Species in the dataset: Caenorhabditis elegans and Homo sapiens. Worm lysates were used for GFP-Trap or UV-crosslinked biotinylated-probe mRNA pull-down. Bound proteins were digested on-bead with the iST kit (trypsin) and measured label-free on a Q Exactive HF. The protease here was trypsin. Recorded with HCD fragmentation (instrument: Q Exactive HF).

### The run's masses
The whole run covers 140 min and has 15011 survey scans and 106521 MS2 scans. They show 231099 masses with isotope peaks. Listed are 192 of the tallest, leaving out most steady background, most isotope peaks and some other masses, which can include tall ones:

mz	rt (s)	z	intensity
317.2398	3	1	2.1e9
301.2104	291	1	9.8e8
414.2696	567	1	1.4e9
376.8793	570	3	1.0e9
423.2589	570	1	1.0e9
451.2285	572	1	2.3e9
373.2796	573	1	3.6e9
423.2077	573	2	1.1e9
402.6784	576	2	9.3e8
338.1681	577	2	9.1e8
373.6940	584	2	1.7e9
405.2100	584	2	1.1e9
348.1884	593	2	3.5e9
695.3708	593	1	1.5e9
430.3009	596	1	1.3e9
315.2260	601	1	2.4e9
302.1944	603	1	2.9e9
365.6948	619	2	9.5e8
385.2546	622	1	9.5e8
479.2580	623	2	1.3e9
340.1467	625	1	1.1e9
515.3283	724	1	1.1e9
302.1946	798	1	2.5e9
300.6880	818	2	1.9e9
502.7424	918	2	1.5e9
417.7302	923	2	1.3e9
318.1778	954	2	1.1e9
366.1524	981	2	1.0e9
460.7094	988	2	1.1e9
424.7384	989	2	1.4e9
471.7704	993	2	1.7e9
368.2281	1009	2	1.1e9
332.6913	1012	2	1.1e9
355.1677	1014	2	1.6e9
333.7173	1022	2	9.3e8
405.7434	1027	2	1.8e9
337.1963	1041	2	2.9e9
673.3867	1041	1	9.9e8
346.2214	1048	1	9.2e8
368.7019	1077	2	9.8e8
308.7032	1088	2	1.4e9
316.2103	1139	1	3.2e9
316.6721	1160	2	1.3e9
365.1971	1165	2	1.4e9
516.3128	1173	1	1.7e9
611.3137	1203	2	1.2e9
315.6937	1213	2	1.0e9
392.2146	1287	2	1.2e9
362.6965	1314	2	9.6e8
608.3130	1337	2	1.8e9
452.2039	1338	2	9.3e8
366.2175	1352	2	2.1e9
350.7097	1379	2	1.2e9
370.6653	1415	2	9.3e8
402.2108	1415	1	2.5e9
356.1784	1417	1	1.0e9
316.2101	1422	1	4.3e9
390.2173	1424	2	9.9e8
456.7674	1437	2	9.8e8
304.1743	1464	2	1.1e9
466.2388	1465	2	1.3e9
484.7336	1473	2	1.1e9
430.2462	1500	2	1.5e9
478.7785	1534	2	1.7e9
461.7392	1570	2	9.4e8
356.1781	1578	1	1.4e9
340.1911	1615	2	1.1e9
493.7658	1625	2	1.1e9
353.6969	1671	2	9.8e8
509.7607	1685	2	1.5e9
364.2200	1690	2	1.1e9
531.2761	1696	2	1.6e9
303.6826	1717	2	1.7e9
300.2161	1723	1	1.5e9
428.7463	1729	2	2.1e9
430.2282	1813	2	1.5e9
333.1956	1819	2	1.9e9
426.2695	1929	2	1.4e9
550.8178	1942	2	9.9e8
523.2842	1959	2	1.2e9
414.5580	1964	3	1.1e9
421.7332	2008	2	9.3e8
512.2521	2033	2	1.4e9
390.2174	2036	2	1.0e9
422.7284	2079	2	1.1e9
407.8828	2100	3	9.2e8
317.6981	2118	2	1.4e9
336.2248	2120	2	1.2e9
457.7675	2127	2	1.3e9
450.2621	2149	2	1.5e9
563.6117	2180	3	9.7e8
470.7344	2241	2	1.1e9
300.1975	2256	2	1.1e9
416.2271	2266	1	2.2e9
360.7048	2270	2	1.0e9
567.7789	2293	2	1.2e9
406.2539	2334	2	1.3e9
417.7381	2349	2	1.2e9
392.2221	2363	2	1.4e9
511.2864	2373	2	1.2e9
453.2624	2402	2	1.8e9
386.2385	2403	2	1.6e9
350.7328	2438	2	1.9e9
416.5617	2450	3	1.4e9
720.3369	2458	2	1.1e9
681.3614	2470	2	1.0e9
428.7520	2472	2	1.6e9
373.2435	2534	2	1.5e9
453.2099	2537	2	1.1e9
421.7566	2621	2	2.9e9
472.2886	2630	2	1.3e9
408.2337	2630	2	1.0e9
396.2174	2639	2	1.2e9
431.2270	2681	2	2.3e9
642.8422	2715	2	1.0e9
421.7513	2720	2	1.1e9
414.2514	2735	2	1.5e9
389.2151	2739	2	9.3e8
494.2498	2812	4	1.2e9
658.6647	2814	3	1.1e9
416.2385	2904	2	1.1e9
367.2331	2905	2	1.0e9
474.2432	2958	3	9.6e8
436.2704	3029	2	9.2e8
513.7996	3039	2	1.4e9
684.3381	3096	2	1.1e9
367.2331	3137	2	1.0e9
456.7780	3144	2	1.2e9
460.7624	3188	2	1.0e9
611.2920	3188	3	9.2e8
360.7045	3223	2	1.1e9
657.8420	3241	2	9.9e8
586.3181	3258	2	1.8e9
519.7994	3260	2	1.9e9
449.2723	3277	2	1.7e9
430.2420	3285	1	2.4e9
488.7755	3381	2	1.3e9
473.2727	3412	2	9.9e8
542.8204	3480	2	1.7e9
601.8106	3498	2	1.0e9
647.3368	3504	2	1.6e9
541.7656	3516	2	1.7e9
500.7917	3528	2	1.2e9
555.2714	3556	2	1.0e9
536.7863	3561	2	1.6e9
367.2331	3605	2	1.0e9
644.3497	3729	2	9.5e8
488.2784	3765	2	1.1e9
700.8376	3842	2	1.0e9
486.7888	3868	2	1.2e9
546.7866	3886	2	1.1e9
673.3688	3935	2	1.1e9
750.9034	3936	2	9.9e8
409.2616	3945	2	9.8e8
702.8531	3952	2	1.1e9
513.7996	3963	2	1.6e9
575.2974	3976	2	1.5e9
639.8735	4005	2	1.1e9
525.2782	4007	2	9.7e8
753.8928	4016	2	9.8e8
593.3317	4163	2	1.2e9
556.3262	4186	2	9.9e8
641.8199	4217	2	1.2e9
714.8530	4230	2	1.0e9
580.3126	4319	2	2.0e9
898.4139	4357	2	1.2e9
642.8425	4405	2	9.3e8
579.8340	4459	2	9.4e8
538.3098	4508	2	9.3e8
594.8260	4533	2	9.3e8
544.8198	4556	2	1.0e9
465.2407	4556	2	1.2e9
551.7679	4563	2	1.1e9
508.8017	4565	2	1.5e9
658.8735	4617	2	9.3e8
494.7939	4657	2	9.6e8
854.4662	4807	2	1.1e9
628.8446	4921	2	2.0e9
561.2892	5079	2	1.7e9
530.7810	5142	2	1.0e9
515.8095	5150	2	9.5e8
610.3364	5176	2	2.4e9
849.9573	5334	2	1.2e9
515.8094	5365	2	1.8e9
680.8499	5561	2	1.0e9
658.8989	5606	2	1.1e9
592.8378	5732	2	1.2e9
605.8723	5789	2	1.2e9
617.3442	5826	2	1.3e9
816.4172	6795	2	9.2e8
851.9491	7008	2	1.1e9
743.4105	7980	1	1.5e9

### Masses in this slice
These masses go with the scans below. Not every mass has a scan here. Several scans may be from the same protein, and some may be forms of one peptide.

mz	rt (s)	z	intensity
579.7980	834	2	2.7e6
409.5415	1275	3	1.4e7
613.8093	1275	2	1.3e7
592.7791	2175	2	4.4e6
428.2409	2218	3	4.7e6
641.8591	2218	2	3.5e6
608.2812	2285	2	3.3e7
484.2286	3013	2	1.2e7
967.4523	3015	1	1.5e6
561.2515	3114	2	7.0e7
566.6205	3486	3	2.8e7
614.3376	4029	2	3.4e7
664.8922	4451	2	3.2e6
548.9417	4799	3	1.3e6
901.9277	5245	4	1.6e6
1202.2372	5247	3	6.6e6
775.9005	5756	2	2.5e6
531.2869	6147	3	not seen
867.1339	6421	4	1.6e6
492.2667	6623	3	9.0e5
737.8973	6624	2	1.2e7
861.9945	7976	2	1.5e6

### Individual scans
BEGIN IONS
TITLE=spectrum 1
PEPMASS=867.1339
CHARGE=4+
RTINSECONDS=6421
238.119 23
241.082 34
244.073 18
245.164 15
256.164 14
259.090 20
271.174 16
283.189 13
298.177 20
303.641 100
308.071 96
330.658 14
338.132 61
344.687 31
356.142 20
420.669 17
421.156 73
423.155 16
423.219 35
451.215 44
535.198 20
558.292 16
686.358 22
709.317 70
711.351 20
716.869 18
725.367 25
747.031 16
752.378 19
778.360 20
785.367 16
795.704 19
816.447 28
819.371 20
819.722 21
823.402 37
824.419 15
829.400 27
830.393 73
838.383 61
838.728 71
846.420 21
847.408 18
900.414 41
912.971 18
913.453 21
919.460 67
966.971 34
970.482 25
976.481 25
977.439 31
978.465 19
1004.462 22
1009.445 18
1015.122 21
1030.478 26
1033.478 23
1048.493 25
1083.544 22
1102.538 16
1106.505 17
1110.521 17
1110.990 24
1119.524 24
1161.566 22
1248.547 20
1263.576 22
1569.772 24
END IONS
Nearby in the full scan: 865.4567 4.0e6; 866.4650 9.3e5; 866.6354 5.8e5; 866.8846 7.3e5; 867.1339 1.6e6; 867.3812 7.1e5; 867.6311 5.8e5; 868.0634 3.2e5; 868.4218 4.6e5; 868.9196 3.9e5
Marked peaks:
| m/z | ion |
|---|---|
| 344.687 | y5²⁺ |
| 725.367 | y11²⁺ |
| 847.408 | y13²⁺ +ED |
| 1033.478 | y17²⁺ |
| 1119.524 | y19²⁺ +GD |
| 795.704 | y20³⁺ +F |
| 819.371 | y21³⁺ +A |
| 838.383 | y22³⁺ +G |
| 900.414 | y23³⁺ +W |
| 1015.122 | y26³⁺ +NTE |
| 308.071 | b2 +M(+15.99)C(+57.02) |
| 421.156 | b3 +I |
| 535.198 | b4 +N |
| 716.869 | y11-NH3²⁺ |
| 966.971 | y16-H2O²⁺ |
| 1110.521 | y19-H2O²⁺ |
| 1110.990 | y19-NH3²⁺ |
| 1248.547 | y22-NH3²⁺ |
| 244.073 | b2-CH4SO |
Proposed peptide: M(+15.99)C(+57.02)INTEWGAFGDDGSLEDIRTEFDREIDR at M+2 (prob. 90%)

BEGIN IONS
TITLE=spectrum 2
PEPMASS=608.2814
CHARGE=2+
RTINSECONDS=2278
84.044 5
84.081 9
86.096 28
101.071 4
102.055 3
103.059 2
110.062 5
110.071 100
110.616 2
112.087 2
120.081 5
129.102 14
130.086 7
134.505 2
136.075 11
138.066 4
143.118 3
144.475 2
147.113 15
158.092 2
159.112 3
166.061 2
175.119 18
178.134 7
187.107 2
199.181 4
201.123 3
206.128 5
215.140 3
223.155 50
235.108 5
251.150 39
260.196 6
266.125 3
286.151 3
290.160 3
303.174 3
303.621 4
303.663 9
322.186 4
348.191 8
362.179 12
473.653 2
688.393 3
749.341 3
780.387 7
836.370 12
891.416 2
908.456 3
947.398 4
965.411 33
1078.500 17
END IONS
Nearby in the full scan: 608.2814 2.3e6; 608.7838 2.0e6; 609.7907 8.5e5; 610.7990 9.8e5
Marked peaks:
| m/z | ion |
|---|---|
| 175.119 | y1 +R |
| 749.341 | y5 |
| 836.370 | y6 +S |
| 965.411 | y7 +E |
| 1078.500 | y8 +L |
| 251.150 | b2 +HL |
| 158.092 | y1-NH3 |
| 286.151 | y2-H2O |
| 947.398 | y7-H2O |
| 362.179 | b3-H2O |
| 223.155 | a2 |
| 84.044 | Imm-E-H2O |
| 86.096 | Imm-L/I |
| 102.055 | Imm-E |
| 110.071 | Imm-H |
| 112.087 | Imm-R-NH3 |
Proposed peptide: HLESWC(+57.02)VQ(+0.98)R (prob. 60%); else other (prob. 40%)

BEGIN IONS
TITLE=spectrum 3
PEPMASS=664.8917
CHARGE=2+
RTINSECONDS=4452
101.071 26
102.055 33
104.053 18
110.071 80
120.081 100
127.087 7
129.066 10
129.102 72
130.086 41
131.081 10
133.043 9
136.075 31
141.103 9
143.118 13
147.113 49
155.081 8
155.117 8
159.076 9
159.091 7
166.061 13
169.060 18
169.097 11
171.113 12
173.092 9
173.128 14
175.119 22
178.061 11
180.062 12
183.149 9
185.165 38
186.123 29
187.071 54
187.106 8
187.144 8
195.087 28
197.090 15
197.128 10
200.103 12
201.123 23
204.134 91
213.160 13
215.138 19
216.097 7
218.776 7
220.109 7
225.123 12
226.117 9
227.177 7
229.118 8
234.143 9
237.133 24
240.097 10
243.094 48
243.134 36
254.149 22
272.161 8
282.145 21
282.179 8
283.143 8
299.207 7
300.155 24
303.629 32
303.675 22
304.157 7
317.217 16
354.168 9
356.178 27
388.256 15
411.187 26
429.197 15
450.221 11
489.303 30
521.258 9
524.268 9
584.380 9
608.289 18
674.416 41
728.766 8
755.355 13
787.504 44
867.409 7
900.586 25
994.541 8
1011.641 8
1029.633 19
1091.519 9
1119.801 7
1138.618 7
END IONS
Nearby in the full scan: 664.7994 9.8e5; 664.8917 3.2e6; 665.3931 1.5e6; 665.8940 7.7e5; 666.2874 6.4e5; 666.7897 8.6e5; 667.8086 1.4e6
Marked peaks:
| m/z | ion |
|---|---|
| 147.113 | y1 +K |
| 204.134 | y2 +G |
| 317.217 | y3 +I |
| 388.256 | y4 +A |
| 489.303 | y5 +T |
| 674.416 | y6 +K(+57.02) |
| 787.504 | y7 +L |
| 900.586 | y8 +L |
| 1029.633 | y9 +E |
| 187.071 | b2 +EG |
| 300.155 | b3 +L |
| 429.197 | b4 +E |
| 129.102 | y1-H2O |
| 130.086 | y1-NH3 |
| 186.123 | y2-H2O |
| 187.106 | y2-NH3 |
| 299.207 | y3-H2O |
| 169.060 | b2-H2O |
| 282.145 | b3-H2O |
| 411.187 | b4-H2O |
| 524.268 | b5-H2O |
| 102.055 | a1 |
| 159.076 | a2 |
| 272.161 | a3 |
Proposed peptide: EGLELLK(+57.02)TAIGK (prob. 90%)

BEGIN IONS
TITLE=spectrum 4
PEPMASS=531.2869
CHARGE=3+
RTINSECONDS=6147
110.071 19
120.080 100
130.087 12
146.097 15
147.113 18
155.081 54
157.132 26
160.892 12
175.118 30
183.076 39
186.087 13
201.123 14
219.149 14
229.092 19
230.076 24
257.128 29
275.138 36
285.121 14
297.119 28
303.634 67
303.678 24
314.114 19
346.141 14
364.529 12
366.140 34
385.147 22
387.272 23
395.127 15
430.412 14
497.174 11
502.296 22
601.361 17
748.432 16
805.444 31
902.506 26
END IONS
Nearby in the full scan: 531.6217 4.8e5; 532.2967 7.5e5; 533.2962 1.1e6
Marked peaks:
| m/z | ion |
|---|---|
| 175.118 | y1 +R |
| 387.272 | y3 +VI |
| 502.296 | y4 +D |
| 601.361 | y5 +V |
| 748.432 | y6 +F |
| 902.506 | y8 +PG |
| 157.132 | a2 |
| 120.080 | Imm-F |
Proposed peptide: ALM(+15.99)TGSLPGFVDVIR (prob. 99%)

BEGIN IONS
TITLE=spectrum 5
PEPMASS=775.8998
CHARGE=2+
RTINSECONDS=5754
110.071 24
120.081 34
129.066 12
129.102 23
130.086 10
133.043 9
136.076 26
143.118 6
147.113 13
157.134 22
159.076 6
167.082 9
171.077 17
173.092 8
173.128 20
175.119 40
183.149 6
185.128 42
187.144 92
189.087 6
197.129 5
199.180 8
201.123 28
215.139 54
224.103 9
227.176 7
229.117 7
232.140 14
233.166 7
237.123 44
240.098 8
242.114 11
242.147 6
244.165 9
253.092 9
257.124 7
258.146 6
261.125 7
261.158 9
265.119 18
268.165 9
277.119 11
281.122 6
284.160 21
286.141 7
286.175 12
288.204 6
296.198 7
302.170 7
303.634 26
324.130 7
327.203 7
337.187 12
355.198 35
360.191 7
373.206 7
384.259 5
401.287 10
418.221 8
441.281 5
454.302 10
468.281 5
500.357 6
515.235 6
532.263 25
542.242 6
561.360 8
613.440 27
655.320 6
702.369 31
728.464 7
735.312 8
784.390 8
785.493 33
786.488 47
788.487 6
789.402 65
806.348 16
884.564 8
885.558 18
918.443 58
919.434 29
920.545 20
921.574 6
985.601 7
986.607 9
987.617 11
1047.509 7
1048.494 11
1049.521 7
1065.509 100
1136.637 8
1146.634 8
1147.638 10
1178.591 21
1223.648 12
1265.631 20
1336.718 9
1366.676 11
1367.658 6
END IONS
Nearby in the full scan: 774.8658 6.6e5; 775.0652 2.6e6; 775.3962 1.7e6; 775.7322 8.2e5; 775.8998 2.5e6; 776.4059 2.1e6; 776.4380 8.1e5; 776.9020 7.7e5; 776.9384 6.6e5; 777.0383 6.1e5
Marked peaks:
| m/z | ion |
|---|---|
| 175.119 | y1 +R |
| 232.140 | y2 +G |
| 418.221 | y3 +W |
| 532.263 | y4 +N |
| 702.369 | y6 +GI |
| 789.402 | y7 +S |
| 918.443 | y8 +E |
| 1065.509 | y9 +F |
| 1178.591 | y10 +L |
| 1265.631 | y11 +S |
| 1366.676 | y12 +T |
| 185.128 | b2 +IA |
| 286.175 | b3 +T |
| 373.206 | b4 +S |
| 515.235 | y4-NH3 |
| 1047.509 | y9-H2O |
| 1048.494 | y9-NH3 |
| 268.165 | b3-H2O |
| 355.198 | b4-H2O |
| 468.281 | b5-H2O |
| 157.134 | a2 |
| 258.146 | internal SGI |
| 284.160 | internal TSL-H2O |
| 302.170 | internal TSL |
| 120.081 | Imm-F |
Proposed peptide: IATSLFESGINWGR (prob. 99%)

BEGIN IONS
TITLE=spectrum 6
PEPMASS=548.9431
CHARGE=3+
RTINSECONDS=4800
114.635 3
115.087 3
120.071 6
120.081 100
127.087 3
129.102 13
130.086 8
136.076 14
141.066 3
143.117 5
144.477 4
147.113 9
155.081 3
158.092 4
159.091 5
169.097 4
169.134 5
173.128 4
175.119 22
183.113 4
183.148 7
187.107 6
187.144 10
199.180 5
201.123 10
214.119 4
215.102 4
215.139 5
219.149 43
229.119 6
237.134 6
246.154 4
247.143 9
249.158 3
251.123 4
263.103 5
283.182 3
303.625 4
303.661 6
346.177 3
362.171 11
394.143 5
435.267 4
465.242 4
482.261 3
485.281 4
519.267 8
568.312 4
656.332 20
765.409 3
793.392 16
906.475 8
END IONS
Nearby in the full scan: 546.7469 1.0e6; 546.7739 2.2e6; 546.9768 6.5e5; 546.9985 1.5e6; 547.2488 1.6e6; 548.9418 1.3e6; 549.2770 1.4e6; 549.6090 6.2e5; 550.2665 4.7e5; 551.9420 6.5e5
Marked peaks:
| m/z | ion |
|---|---|
| 175.119 | y1 +R |
| 246.154 | y2 +A |
| 519.267 | y4 +C(+57.02)I |
| 656.332 | y5 +H |
| 793.392 | y6 +H |
| 906.475 | y7 +L |
| 247.143 | b2 +FV |
| 158.092 | y1-NH3 |
| 219.149 | a2 |
| 187.107 | internal VD-CO |
| 215.102 | internal VD |
| 263.103 | internal DF |
| 362.171 | internal VDF |
| 394.143 | internal DFM |
| 120.081 | Imm-F |
Proposed peptide: FVVDFMLHHC(+57.02)IAR (prob. 99%)

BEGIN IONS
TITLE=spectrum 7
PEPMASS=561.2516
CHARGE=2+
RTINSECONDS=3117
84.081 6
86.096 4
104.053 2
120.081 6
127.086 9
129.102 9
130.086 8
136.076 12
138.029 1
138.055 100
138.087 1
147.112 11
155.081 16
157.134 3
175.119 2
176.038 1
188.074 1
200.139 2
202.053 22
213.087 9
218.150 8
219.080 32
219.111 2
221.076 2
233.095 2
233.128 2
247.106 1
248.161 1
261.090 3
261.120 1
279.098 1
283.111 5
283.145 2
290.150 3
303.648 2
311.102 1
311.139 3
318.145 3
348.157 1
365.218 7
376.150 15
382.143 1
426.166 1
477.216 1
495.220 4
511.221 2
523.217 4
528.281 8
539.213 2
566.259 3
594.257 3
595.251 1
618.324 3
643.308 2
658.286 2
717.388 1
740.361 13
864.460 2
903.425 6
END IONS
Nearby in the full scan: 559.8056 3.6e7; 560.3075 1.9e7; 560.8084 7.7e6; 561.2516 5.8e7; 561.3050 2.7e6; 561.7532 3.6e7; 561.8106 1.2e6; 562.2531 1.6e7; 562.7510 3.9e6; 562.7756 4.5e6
Marked peaks:
| m/z | ion |
|---|---|
| 147.112 | y1 +K |
| 218.150 | y2 +A |
| 365.218 | y3 +F |
| 528.281 | y4 +Y |
| 643.308 | y5 +D |
| 740.361 | y6 +P |
| 903.425 | y7 +Y |
| 219.080 | b2 +AM(+15.99) |
| 382.143 | b3 +Y |
| 129.102 | y1-H2O |
| 130.086 | y1-NH3 |
| 200.139 | y2-H2O |
| 155.081 | b2-CH4SO |
| 318.145 | b3-CH4SO |
| 376.150 | internal YPD |
| 426.166 | internal DYF |
| 523.217 | internal PDYF |
| 539.213 | internal YPDY |
| 594.257 | internal PDYFA |
| 84.081 | Imm-K-NH3 |
| 104.053 | Imm-M |
| 120.081 | Imm-F |
| 136.076 | Imm-Y |
Proposed peptide: AM(+15.99)YPDYFAK (prob. 99%)

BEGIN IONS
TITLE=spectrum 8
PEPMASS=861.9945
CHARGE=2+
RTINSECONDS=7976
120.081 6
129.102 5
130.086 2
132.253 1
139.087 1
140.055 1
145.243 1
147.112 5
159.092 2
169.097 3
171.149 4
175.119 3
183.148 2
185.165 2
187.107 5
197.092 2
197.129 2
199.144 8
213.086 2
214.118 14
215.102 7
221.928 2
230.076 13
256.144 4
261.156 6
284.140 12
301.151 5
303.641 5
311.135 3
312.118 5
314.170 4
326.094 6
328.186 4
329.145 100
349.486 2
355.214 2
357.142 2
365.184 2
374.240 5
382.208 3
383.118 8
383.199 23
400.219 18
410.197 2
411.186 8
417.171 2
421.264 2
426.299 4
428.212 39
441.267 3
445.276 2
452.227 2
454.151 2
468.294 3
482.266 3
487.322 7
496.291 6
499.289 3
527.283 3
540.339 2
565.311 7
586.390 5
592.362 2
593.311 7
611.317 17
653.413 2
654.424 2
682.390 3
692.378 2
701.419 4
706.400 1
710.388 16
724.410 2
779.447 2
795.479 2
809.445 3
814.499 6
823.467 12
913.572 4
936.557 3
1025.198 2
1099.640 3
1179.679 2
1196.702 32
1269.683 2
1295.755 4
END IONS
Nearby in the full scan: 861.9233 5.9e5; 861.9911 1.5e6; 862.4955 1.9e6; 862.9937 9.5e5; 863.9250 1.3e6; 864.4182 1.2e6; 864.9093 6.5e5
Marked peaks:
| m/z | ion |
|---|---|
| 147.112 | y1 +K |
| 261.156 | y2 +N |
| 374.240 | y3 +L |
| 487.322 | y4 +I |
| 586.390 | y5 +V |
| 701.419 | y6 +D |
| 814.499 | y7 +L |
| 913.572 | y8 +V |
| 1099.640 | y9 +W |
| 1196.702 | y10 +P |
| 1295.755 | y11 +V |
| 214.118 | b2 +VN |
| 329.145 | b3 +D |
| 428.212 | b4 +V |
| 527.283 | b5 +V |
| 129.102 | y1-H2O |
| 130.086 | y1-NH3 |
| 1179.679 | y10-NH3 |
| 197.092 | b2-NH3 |
| 311.135 | b3-H2O |
| 312.118 | b3-NH3 |
| 410.197 | b4-H2O |
| 411.186 | b4-NH3 |
| 301.151 | a3 |
| 400.219 | a4 |
| 499.289 | a5 |
| 171.149 | internal VV-CO |
| 187.107 | internal DV-CO |
| 197.129 | internal VP |
| 199.144 | internal VV |
| 215.102 | internal DV |
| 230.076 | internal ND |
| 256.144 | internal PW-CO |
| 284.140 | internal PW |
| 314.170 | internal DVV |
| 328.186 | internal VLD |
| 441.267 | internal LDVI |
| 496.291 | internal PWVL |
| 611.317 | internal PWVLD |
| 710.388 | internal PWVLDV |
| 159.092 | Imm-W |
Proposed peptide: VNDVVPWVLDVILNK (prob. 99%)

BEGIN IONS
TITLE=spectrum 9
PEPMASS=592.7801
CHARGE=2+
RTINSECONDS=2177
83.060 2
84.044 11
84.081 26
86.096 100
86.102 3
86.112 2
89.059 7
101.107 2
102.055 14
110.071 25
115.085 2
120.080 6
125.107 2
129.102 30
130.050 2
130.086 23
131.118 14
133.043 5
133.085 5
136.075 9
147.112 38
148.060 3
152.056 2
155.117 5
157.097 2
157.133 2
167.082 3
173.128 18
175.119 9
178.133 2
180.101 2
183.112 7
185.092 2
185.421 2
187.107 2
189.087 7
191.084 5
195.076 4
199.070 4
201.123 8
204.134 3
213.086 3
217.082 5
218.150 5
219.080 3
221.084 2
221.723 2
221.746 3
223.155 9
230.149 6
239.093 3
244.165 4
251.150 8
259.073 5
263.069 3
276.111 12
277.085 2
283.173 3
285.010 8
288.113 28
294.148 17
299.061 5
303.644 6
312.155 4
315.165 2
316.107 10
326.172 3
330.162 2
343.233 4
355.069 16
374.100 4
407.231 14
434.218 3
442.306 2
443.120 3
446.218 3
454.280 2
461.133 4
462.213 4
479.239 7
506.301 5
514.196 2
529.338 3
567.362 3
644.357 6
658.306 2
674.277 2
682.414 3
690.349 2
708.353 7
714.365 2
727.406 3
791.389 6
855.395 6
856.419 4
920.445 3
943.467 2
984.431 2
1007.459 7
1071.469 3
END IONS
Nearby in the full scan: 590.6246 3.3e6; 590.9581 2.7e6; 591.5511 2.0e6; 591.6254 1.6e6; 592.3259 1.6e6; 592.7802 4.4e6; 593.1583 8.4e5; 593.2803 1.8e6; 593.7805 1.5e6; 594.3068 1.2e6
Marked peaks:
| m/z | ion |
|---|---|
| 147.112 | y1 +K |
| 294.148 | y2 +M(+15.99) |
| 407.231 | y3 +L |
| 506.301 | y4 +V |
| 708.353 | y6 +DS |
| 855.395 | y7 +M(+15.99) |
| 984.431 | y8 +E |
| 1071.469 | y9 +S |
| 201.123 | b2 +LS |
| 330.162 | b3 +E |
| 129.102 | y1-H2O |
| 130.086 | y1-NH3 |
| 230.149 | y2-CH4SO |
| 343.233 | y3-CH4SO |
| 644.357 | y6-CH4SO |
| 690.349 | y6-H2O |
| 183.112 | b2-H2O |
| 312.155 | b3-H2O |
| 173.128 | a2 |
| 84.044 | Imm-E-H2O |
| 84.081 | Imm-K-NH3 |
| 86.096 | Imm-L/I |
| 101.107 | Imm-K |
| 102.055 | Imm-E |
Proposed peptide: LSEM(+15.99)DSVLM(+15.99)K (prob. 99%)

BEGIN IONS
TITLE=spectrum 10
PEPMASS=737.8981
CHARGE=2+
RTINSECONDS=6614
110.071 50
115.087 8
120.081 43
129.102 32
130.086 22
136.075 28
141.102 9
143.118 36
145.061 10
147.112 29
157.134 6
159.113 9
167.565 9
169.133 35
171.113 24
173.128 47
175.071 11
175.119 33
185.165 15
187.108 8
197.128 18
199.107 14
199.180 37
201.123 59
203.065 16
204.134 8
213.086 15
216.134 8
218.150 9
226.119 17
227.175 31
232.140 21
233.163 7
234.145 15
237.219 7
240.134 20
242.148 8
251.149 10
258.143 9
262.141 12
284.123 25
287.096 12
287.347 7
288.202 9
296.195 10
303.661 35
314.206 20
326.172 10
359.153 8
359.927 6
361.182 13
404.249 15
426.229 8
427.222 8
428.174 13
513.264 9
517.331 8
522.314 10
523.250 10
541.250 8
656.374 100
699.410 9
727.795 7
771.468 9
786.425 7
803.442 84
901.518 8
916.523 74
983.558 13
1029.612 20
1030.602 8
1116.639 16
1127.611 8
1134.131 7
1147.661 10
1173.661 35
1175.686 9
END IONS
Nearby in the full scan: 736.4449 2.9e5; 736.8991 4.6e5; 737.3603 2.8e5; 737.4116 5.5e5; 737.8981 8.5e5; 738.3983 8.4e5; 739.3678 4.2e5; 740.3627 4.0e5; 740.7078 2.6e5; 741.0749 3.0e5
Marked peaks:
| m/z | ion |
|---|---|
| 175.119 | y1 +R |
| 232.140 | y2 +G |
| 361.182 | y3 +E |
| 656.374 | y6 +PVV |
| 803.442 | y7 +F |
| 916.523 | y8 +L |
| 1029.612 | y9 +L |
| 1116.639 | y10 +S |
| 1173.661 | y11 +G |
| 203.065 | b2 +DS |
| 359.153 | b4 +VG |
| 786.425 | y7-NH3 |
| 284.123 | b3-H2O |
| 428.174 | b5-H2O |
| 175.071 | a2 |
| 240.134 | internal GSL-H2O |
| 258.143 | internal GSL |
| 296.195 | internal PVV |
| 314.206 | internal SLL |
| 120.081 | Imm-F |
Proposed peptide: DSVGSLLFPVVEGR (prob. 99%)

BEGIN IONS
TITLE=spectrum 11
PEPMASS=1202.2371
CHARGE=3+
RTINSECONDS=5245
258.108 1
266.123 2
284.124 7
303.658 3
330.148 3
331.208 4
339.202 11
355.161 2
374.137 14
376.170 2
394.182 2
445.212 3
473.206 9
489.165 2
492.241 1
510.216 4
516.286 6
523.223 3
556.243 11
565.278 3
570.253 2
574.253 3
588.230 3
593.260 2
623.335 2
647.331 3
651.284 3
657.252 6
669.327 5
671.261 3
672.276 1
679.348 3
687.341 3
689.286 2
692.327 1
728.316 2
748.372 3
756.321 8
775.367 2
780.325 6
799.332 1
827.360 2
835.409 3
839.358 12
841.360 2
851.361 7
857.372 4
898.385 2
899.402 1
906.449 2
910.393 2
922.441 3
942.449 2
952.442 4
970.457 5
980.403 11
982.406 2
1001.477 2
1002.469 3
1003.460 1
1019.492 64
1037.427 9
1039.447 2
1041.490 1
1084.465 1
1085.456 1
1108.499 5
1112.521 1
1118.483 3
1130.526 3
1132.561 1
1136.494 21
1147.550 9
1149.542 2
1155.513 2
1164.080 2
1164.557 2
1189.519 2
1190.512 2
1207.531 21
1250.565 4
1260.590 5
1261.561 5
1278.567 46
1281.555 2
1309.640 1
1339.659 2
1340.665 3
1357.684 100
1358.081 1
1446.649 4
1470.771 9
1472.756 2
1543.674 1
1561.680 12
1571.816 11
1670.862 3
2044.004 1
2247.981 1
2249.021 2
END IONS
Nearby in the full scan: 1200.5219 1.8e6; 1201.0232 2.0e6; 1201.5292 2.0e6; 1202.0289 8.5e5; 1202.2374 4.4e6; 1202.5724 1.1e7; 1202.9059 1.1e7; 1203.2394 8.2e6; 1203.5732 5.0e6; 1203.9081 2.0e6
Marked peaks:
| m/z | ion |
|---|---|
| 331.208 | y3 +VGR |
| 516.286 | y5 +GQ |
| 647.331 | y6 +M |
| 748.372 | y7 +T |
| 835.409 | y8 +S |
| 922.441 | y9 +S |
| 1019.492 | y10 +P |
| 1147.550 | y11 +Q |
| 1357.684 | y13 +PL |
| 679.348 | y13²⁺ |
| 1470.771 | y14 +L |
| 1571.816 | y15 +T |
| 2044.004 | y19 |
| 1164.080 | y22²⁺ +PAD |
| 266.123 | b2 +HQ |
| 394.182 | b3 +Q |
| 523.223 | b4 +E |
| 651.284 | b5 +Q |
| 780.325 | b6 +E |
| 851.361 | b7 +A |
| 980.403 | b8 +E |
| 1037.427 | b9 +G |
| 1136.494 | b10 +V |
| 1207.531 | b11 +A |
| 1278.567 | b12 +A |
| 1446.649 | b14 +PA |
| 1561.680 | b15 +D |
| 1001.477 | y10-H2O |
| 1002.469 | y10-NH3 |
| 1130.526 | y11-NH3 |
| 565.278 | y11-H2O²⁺ |
| 1339.659 | y13-H2O |
| 1340.665 | y13-NH3 |
| 376.170 | b3-H2O |
| 510.216 | b9-H2O²⁺ |
| 1118.483 | b10-H2O |
| 1189.519 | b11-H2O |
| 1190.512 | b11-NH3 |
| 1543.674 | b15-H2O |
| 1108.499 | a10 |
| 1250.565 | a12 |
| 258.108 | internal QE |
| 284.124 | internal PAD |
| 339.202 | internal PLQ |
| 355.161 | internal APAD |
| 374.137 | internal PEM(+15.99) |
| 473.206 | internal PEM(+15.99)V |
| 489.165 | internal DPEM(+15.99) |
| 574.253 | internal PEM(+15.99)VT |
| 657.252 | internal PADPEM(+15.99) |
| 687.341 | internal PEM(+15.99)VTL |
Proposed peptide: HQQEQEAEGVAAPADPEM(+15.99)VTLPLQPSSTMGQVGR (prob. 99%)

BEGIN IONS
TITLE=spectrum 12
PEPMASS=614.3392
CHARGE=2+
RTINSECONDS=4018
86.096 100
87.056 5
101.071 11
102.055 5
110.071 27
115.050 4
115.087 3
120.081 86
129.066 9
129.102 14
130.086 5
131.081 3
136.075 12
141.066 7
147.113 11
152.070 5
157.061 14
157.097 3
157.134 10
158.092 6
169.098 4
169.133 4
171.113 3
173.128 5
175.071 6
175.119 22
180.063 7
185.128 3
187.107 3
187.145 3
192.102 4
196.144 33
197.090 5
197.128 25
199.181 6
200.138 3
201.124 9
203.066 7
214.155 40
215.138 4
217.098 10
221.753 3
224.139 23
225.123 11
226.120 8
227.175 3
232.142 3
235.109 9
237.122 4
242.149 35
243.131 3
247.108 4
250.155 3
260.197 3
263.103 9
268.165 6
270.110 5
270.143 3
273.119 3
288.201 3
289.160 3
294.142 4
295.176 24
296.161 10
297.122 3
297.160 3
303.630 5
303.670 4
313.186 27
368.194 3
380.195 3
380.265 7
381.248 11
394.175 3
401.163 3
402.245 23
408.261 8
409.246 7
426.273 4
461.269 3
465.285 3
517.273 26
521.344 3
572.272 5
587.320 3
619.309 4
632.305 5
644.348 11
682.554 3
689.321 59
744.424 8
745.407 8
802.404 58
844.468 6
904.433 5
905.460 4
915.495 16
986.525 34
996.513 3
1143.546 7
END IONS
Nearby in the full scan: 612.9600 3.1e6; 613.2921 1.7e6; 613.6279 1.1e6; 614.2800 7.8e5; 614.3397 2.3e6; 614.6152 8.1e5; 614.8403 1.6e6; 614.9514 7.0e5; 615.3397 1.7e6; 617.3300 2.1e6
Marked peaks:
| m/z | ion |
|---|---|
| 175.119 | y1 +R |
| 289.160 | y2 +N |
| 402.245 | y3 +I |
| 517.273 | y4 +D |
| 632.305 | y5 +D |
| 689.321 | y6 +G |
| 802.404 | y7 +I |
| 915.495 | y8 +I |
| 986.525 | y9 +A |
| 242.149 | b2 +QL |
| 313.186 | b3 +A |
| 426.273 | b4 +I |
| 158.092 | y1-NH3 |
| 224.139 | b2-H2O |
| 225.123 | b2-NH3 |
| 295.176 | b3-H2O |
| 296.161 | b3-NH3 |
| 408.261 | b4-H2O |
| 409.246 | b4-NH3 |
| 521.344 | b5-H2O |
| 101.071 | a1 |
| 214.155 | a2 |
| 157.134 | internal LA-CO |
| 171.113 | internal IG |
| 185.128 | internal LA |
| 199.181 | internal II-CO |
| 227.175 | internal II |
| 86.096 | Imm-L/I |
| 87.056 | Imm-N |
Proposed peptide: QLAIIGDDINR (prob. 99%)

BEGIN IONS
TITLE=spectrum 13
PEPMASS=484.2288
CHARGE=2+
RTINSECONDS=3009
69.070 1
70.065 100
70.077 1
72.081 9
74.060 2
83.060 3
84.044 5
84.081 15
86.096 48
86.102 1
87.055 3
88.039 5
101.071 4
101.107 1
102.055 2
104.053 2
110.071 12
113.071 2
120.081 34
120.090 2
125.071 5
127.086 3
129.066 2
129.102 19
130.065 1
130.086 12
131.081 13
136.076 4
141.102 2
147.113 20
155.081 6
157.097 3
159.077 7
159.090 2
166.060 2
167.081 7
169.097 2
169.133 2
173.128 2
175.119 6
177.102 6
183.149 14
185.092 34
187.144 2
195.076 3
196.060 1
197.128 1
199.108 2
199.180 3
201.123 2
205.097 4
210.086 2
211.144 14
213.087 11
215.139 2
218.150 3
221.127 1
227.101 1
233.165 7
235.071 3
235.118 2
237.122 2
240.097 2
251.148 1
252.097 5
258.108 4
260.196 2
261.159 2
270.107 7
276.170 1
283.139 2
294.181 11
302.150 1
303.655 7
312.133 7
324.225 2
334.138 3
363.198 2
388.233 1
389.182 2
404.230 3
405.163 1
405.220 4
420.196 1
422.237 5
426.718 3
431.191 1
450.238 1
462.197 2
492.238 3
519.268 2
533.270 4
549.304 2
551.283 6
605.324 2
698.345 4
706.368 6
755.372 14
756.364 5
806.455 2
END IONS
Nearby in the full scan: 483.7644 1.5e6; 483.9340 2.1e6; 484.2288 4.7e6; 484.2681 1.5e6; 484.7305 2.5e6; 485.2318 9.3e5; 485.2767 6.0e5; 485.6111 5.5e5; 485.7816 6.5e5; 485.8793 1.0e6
Marked peaks:
| m/z | ion |
|---|---|
| 147.113 | y1 +K |
| 294.181 | y2 +F |
| 422.237 | y3 +Q |
| 551.283 | y4 +E |
| 698.345 | y5 +F |
| 755.372 | y6 +G |
| 426.718 | y7²⁺ +P |
| 213.087 | b2 +DP |
| 270.107 | b3 +G |
| 129.102 | y1-H2O |
| 130.086 | y1-NH3 |
| 276.170 | y2-H2O |
| 404.230 | y3-H2O |
| 533.270 | y4-H2O |
| 195.076 | b2-H2O |
| 252.097 | b3-H2O |
| 88.039 | a1 |
| 185.092 | a2 |
| 127.086 | internal PG-CO |
| 155.081 | internal PG |
| 177.102 | internal GF-CO |
| 205.097 | internal GF |
| 240.097 | internal EQ-H2O |
| 258.108 | internal EQ |
| 302.150 | internal PGF |
| 334.138 | internal GFE |
| 431.191 | internal PGFE |
| 462.197 | internal GFEQ |
| 70.065 | Imm-P |
| 84.044 | Imm-E-H2O |
| 84.081 | Imm-K-NH3 |
| 101.071 | Imm-Q |
| 101.107 | Imm-K |
| 102.055 | Imm-E |
| 120.081 | Imm-F |
Proposed peptide: DPGFEQFK (prob. 99%)

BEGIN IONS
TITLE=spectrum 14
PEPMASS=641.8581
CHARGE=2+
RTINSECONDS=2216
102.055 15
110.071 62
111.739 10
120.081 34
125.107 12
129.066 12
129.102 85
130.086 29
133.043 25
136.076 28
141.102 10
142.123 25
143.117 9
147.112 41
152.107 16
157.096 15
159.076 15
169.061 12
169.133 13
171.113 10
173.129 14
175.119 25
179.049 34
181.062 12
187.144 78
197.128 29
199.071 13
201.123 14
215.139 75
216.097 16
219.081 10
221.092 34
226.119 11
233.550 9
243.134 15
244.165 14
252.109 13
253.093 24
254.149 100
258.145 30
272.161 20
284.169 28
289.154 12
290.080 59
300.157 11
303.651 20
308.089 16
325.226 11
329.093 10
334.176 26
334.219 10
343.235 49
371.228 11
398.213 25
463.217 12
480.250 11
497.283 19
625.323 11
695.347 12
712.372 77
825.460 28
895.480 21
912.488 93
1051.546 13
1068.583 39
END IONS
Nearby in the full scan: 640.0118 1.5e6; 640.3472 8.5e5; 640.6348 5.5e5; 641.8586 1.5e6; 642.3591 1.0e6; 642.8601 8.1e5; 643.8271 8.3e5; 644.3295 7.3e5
Marked peaks:
| m/z | ion |
|---|---|
| 147.112 | y1 +K |
| 284.169 | y2 +H |
| 398.213 | y3 +N |
| 497.283 | y4 +V |
| 712.372 | y6 +SQ |
| 825.460 | y7 +I |
| 912.488 | y8 +S |
| 1068.583 | y10 +GV |
| 215.139 | b2 +LT |
| 272.161 | b3 +G |
| 371.228 | b4 +V |
| 129.102 | y1-H2O |
| 130.086 | y1-NH3 |
| 480.250 | y4-NH3 |
| 695.347 | y6-NH3 |
| 1051.546 | y10-NH3 |
| 197.128 | b2-H2O |
| 254.149 | b3-H2O |
| 187.144 | a2 |
| 244.165 | a3 |
| 343.235 | a4 |
| 157.096 | internal GV |
| 159.076 | internal TG |
| 173.129 | internal SI-CO |
| 201.123 | internal SI |
| 216.097 | internal SQ |
| 252.109 | internal NH |
| 258.145 | internal TGV |
| 110.071 | Imm-H |
Proposed peptide: LTGVSISQVNHK (prob. 99%)

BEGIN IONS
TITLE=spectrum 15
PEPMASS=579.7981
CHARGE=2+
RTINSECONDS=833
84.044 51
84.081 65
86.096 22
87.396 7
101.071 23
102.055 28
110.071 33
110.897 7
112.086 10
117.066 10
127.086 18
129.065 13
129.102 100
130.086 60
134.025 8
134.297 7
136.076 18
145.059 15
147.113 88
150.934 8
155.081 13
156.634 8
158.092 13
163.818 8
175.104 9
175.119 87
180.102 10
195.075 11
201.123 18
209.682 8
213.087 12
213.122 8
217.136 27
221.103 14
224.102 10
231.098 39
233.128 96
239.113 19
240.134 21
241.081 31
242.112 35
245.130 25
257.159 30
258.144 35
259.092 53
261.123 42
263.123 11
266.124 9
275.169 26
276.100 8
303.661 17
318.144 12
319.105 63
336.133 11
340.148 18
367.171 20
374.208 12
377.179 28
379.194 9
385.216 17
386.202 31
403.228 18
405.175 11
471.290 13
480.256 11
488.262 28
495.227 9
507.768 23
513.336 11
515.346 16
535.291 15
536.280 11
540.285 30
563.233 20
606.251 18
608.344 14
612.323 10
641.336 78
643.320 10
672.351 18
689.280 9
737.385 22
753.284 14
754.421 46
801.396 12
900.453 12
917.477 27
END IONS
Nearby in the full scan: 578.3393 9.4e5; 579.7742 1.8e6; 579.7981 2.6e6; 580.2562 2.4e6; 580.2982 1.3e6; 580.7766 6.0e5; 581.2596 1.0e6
Marked peaks:
| m/z | ion |
|---|---|
| 147.113 | y1 +K |
| 275.169 | y2 +Q |
| 403.228 | y3 +Q |
| 540.285 | y4 +H |
| 641.336 | y5 +T |
| 754.421 | y6 +L |
| 917.477 | y7 +Y |
| 507.768 | y8²⁺ +P |
| 536.280 | y9²⁺ +G |
| 145.059 | b2 +SG |
| 242.112 | b3 +P |
| 405.175 | b4 +Y |
| 129.102 | y1-H2O |
| 130.086 | y1-NH3 |
| 257.159 | y2-H2O |
| 258.144 | y2-NH3 |
| 385.216 | y3-H2O |
| 386.202 | y3-NH3 |
| 737.385 | y6-NH3 |
| 900.453 | y7-NH3 |
| 224.102 | b3-H2O |
| 117.066 | a2 |
| 377.179 | a4 |
| 318.144 | internal GPY |
| 367.171 | internal THQ |
| 374.208 | internal PYL |
| 480.256 | internal LTHQ |
| 495.227 | internal THQQ |
| 84.044 | Imm-Q-NH3 |
| 84.081 | Imm-K-NH3 |
| 86.096 | Imm-L/I |
| 101.071 | Imm-Q |
| 110.071 | Imm-H |
| 136.076 | Imm-Y |
Proposed peptide: SGPYLTHQQK (prob. 99%)

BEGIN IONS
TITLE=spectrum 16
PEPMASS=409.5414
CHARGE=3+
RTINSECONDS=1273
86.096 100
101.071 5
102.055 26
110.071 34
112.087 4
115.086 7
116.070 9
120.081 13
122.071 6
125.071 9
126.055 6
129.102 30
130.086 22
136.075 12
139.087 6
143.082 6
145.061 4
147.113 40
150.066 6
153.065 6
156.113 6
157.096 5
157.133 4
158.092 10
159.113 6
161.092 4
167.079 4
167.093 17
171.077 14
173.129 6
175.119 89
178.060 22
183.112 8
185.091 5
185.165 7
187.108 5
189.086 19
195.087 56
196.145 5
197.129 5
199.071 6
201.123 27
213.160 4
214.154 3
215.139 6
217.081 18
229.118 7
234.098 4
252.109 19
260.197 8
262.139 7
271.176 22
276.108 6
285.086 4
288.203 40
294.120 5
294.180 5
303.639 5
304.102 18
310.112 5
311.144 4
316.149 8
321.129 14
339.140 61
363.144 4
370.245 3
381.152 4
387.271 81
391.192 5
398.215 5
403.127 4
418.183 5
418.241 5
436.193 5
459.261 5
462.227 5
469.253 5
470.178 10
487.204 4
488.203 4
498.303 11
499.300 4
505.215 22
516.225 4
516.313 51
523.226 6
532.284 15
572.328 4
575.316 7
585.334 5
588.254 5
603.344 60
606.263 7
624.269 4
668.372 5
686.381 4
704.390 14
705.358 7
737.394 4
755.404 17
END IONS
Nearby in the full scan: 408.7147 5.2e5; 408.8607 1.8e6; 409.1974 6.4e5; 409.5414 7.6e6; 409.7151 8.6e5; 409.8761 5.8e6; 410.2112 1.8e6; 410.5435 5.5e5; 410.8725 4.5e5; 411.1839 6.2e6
Marked peaks:
| m/z | ion |
|---|---|
| 175.119 | y1 +R |
| 288.203 | y2 +L |
| 387.271 | y3 +V |
| 516.313 | y4 +E |
| 603.344 | y5 +S |
| 704.390 | y6 +T |
| 195.087 | b2 +GH |
| 252.109 | b3 +G |
| 339.140 | b4 +S |
| 436.193 | b5 +P |
| 523.226 | b6 +S |
| 624.269 | b7 +T |
| 158.092 | y1-NH3 |
| 271.176 | y2-NH3 |
| 370.245 | y3-NH3 |
| 498.303 | y4-H2O |
| 585.334 | y5-H2O |
| 686.381 | y6-H2O |
| 234.098 | b3-H2O |
| 321.129 | b4-H2O |
| 418.183 | b5-H2O |
| 505.215 | b6-H2O |
| 606.263 | b7-H2O |
| 167.093 | a2 |
| 311.144 | a4 |
| 145.061 | internal GS |
| 157.096 | internal SP-CO |
| 161.092 | internal ST-CO |
| 171.077 | internal ST-H2O |
| 185.091 | internal SP |
| 185.165 | internal VL-CO |
| 189.086 | internal ST |
| 199.071 | internal SE-H2O |
| 201.123 | internal EV-CO |
| 213.160 | internal VL |
| 217.081 | internal SE |
| 229.118 | internal EV |
| 316.149 | internal SEV |
| 86.096 | Imm-L/I |
| 102.055 | Imm-E |
| 110.071 | Imm-H |
| 112.087 | Imm-R-NH3 |
Proposed peptide: GHGSPSTSEVLR (prob. 99%)

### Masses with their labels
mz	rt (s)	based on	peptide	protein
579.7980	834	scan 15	SGPYLTHQQK	NDUFB9
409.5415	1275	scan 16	GHGSPSTSEVLR	PIGG
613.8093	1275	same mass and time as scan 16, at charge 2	GHGSPSTSEVLR	PIGG
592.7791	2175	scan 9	LSEM(+15.99)DSVLM(+15.99)K	PIGG
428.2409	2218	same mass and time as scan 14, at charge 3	LTGVSISQVNHK	FLOT1
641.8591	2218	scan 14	LTGVSISQVNHK	FLOT1
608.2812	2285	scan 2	HLESWC(+57.02)VQ(+0.98)R (uncertain)	NDUFB9, if the peptide is right
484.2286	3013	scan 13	DPGFEQFK	PIGG
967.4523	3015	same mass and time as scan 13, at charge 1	DPGFEQFK	PIGG
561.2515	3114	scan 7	AM(+15.99)YPDYFAK	NDUFB9
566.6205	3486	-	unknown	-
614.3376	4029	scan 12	QLAIIGDDINR	BAK1
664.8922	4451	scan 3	EGLELLK(+57.02)TAIGK	ENO1
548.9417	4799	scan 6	FVVDFMLHHC(+57.02)IAR	BAK1
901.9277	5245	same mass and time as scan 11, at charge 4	HQQEQEAEGVAAPADPEM(+15.99)VTLPLQPSSTMGQVGR	BAK1
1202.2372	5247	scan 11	HQQEQEAEGVAAPADPEM(+15.99)VTLPLQPSSTMGQVGR	BAK1
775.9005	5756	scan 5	IATSLFESGINWGR	BAK1
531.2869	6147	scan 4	ALM(+15.99)TGSLPGFVDVIR	PIGG
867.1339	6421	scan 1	M(+15.99)C(+57.02)INTEWGAFGDDGSLEDIRTEFDREIDR at M+2	HK1
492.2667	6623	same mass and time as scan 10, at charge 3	DSVGSLLFPVVEGR	PIGG
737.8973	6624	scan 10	DSVGSLLFPVVEGR	PIGG
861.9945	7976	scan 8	VNDVVPWVLDVILNK	ECPAS

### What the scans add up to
- Scans 4, 9, 10, 13 and 16: 5 peptides of GPI ethanolamine phosphate transferase 2, catalytic subunit (PIGG, Q5H8A4, Homo sapiens). These scans cover residues 121-135, 236-245, 329-342, 372-379 and 636-647 of its 983 residues.
- Scans 5, 6, 11 and 12: 4 peptides of Bcl-2 homologous antagonist/killer (BAK1, Q16611, Homo sapiens). These scans cover residues 43-87, 114-127 and 157-169 of its 211 residues.
- Scans 7 and 15: 2 peptides of NADH dehydrogenase [ubiquinone] 1 beta subcomplex subunit 9 (NDUFB9, Q9Y6M9, Homo sapiens). These scans cover residues 6-15 and 113-121 of its 179 residues. Scan 2 may belong here too.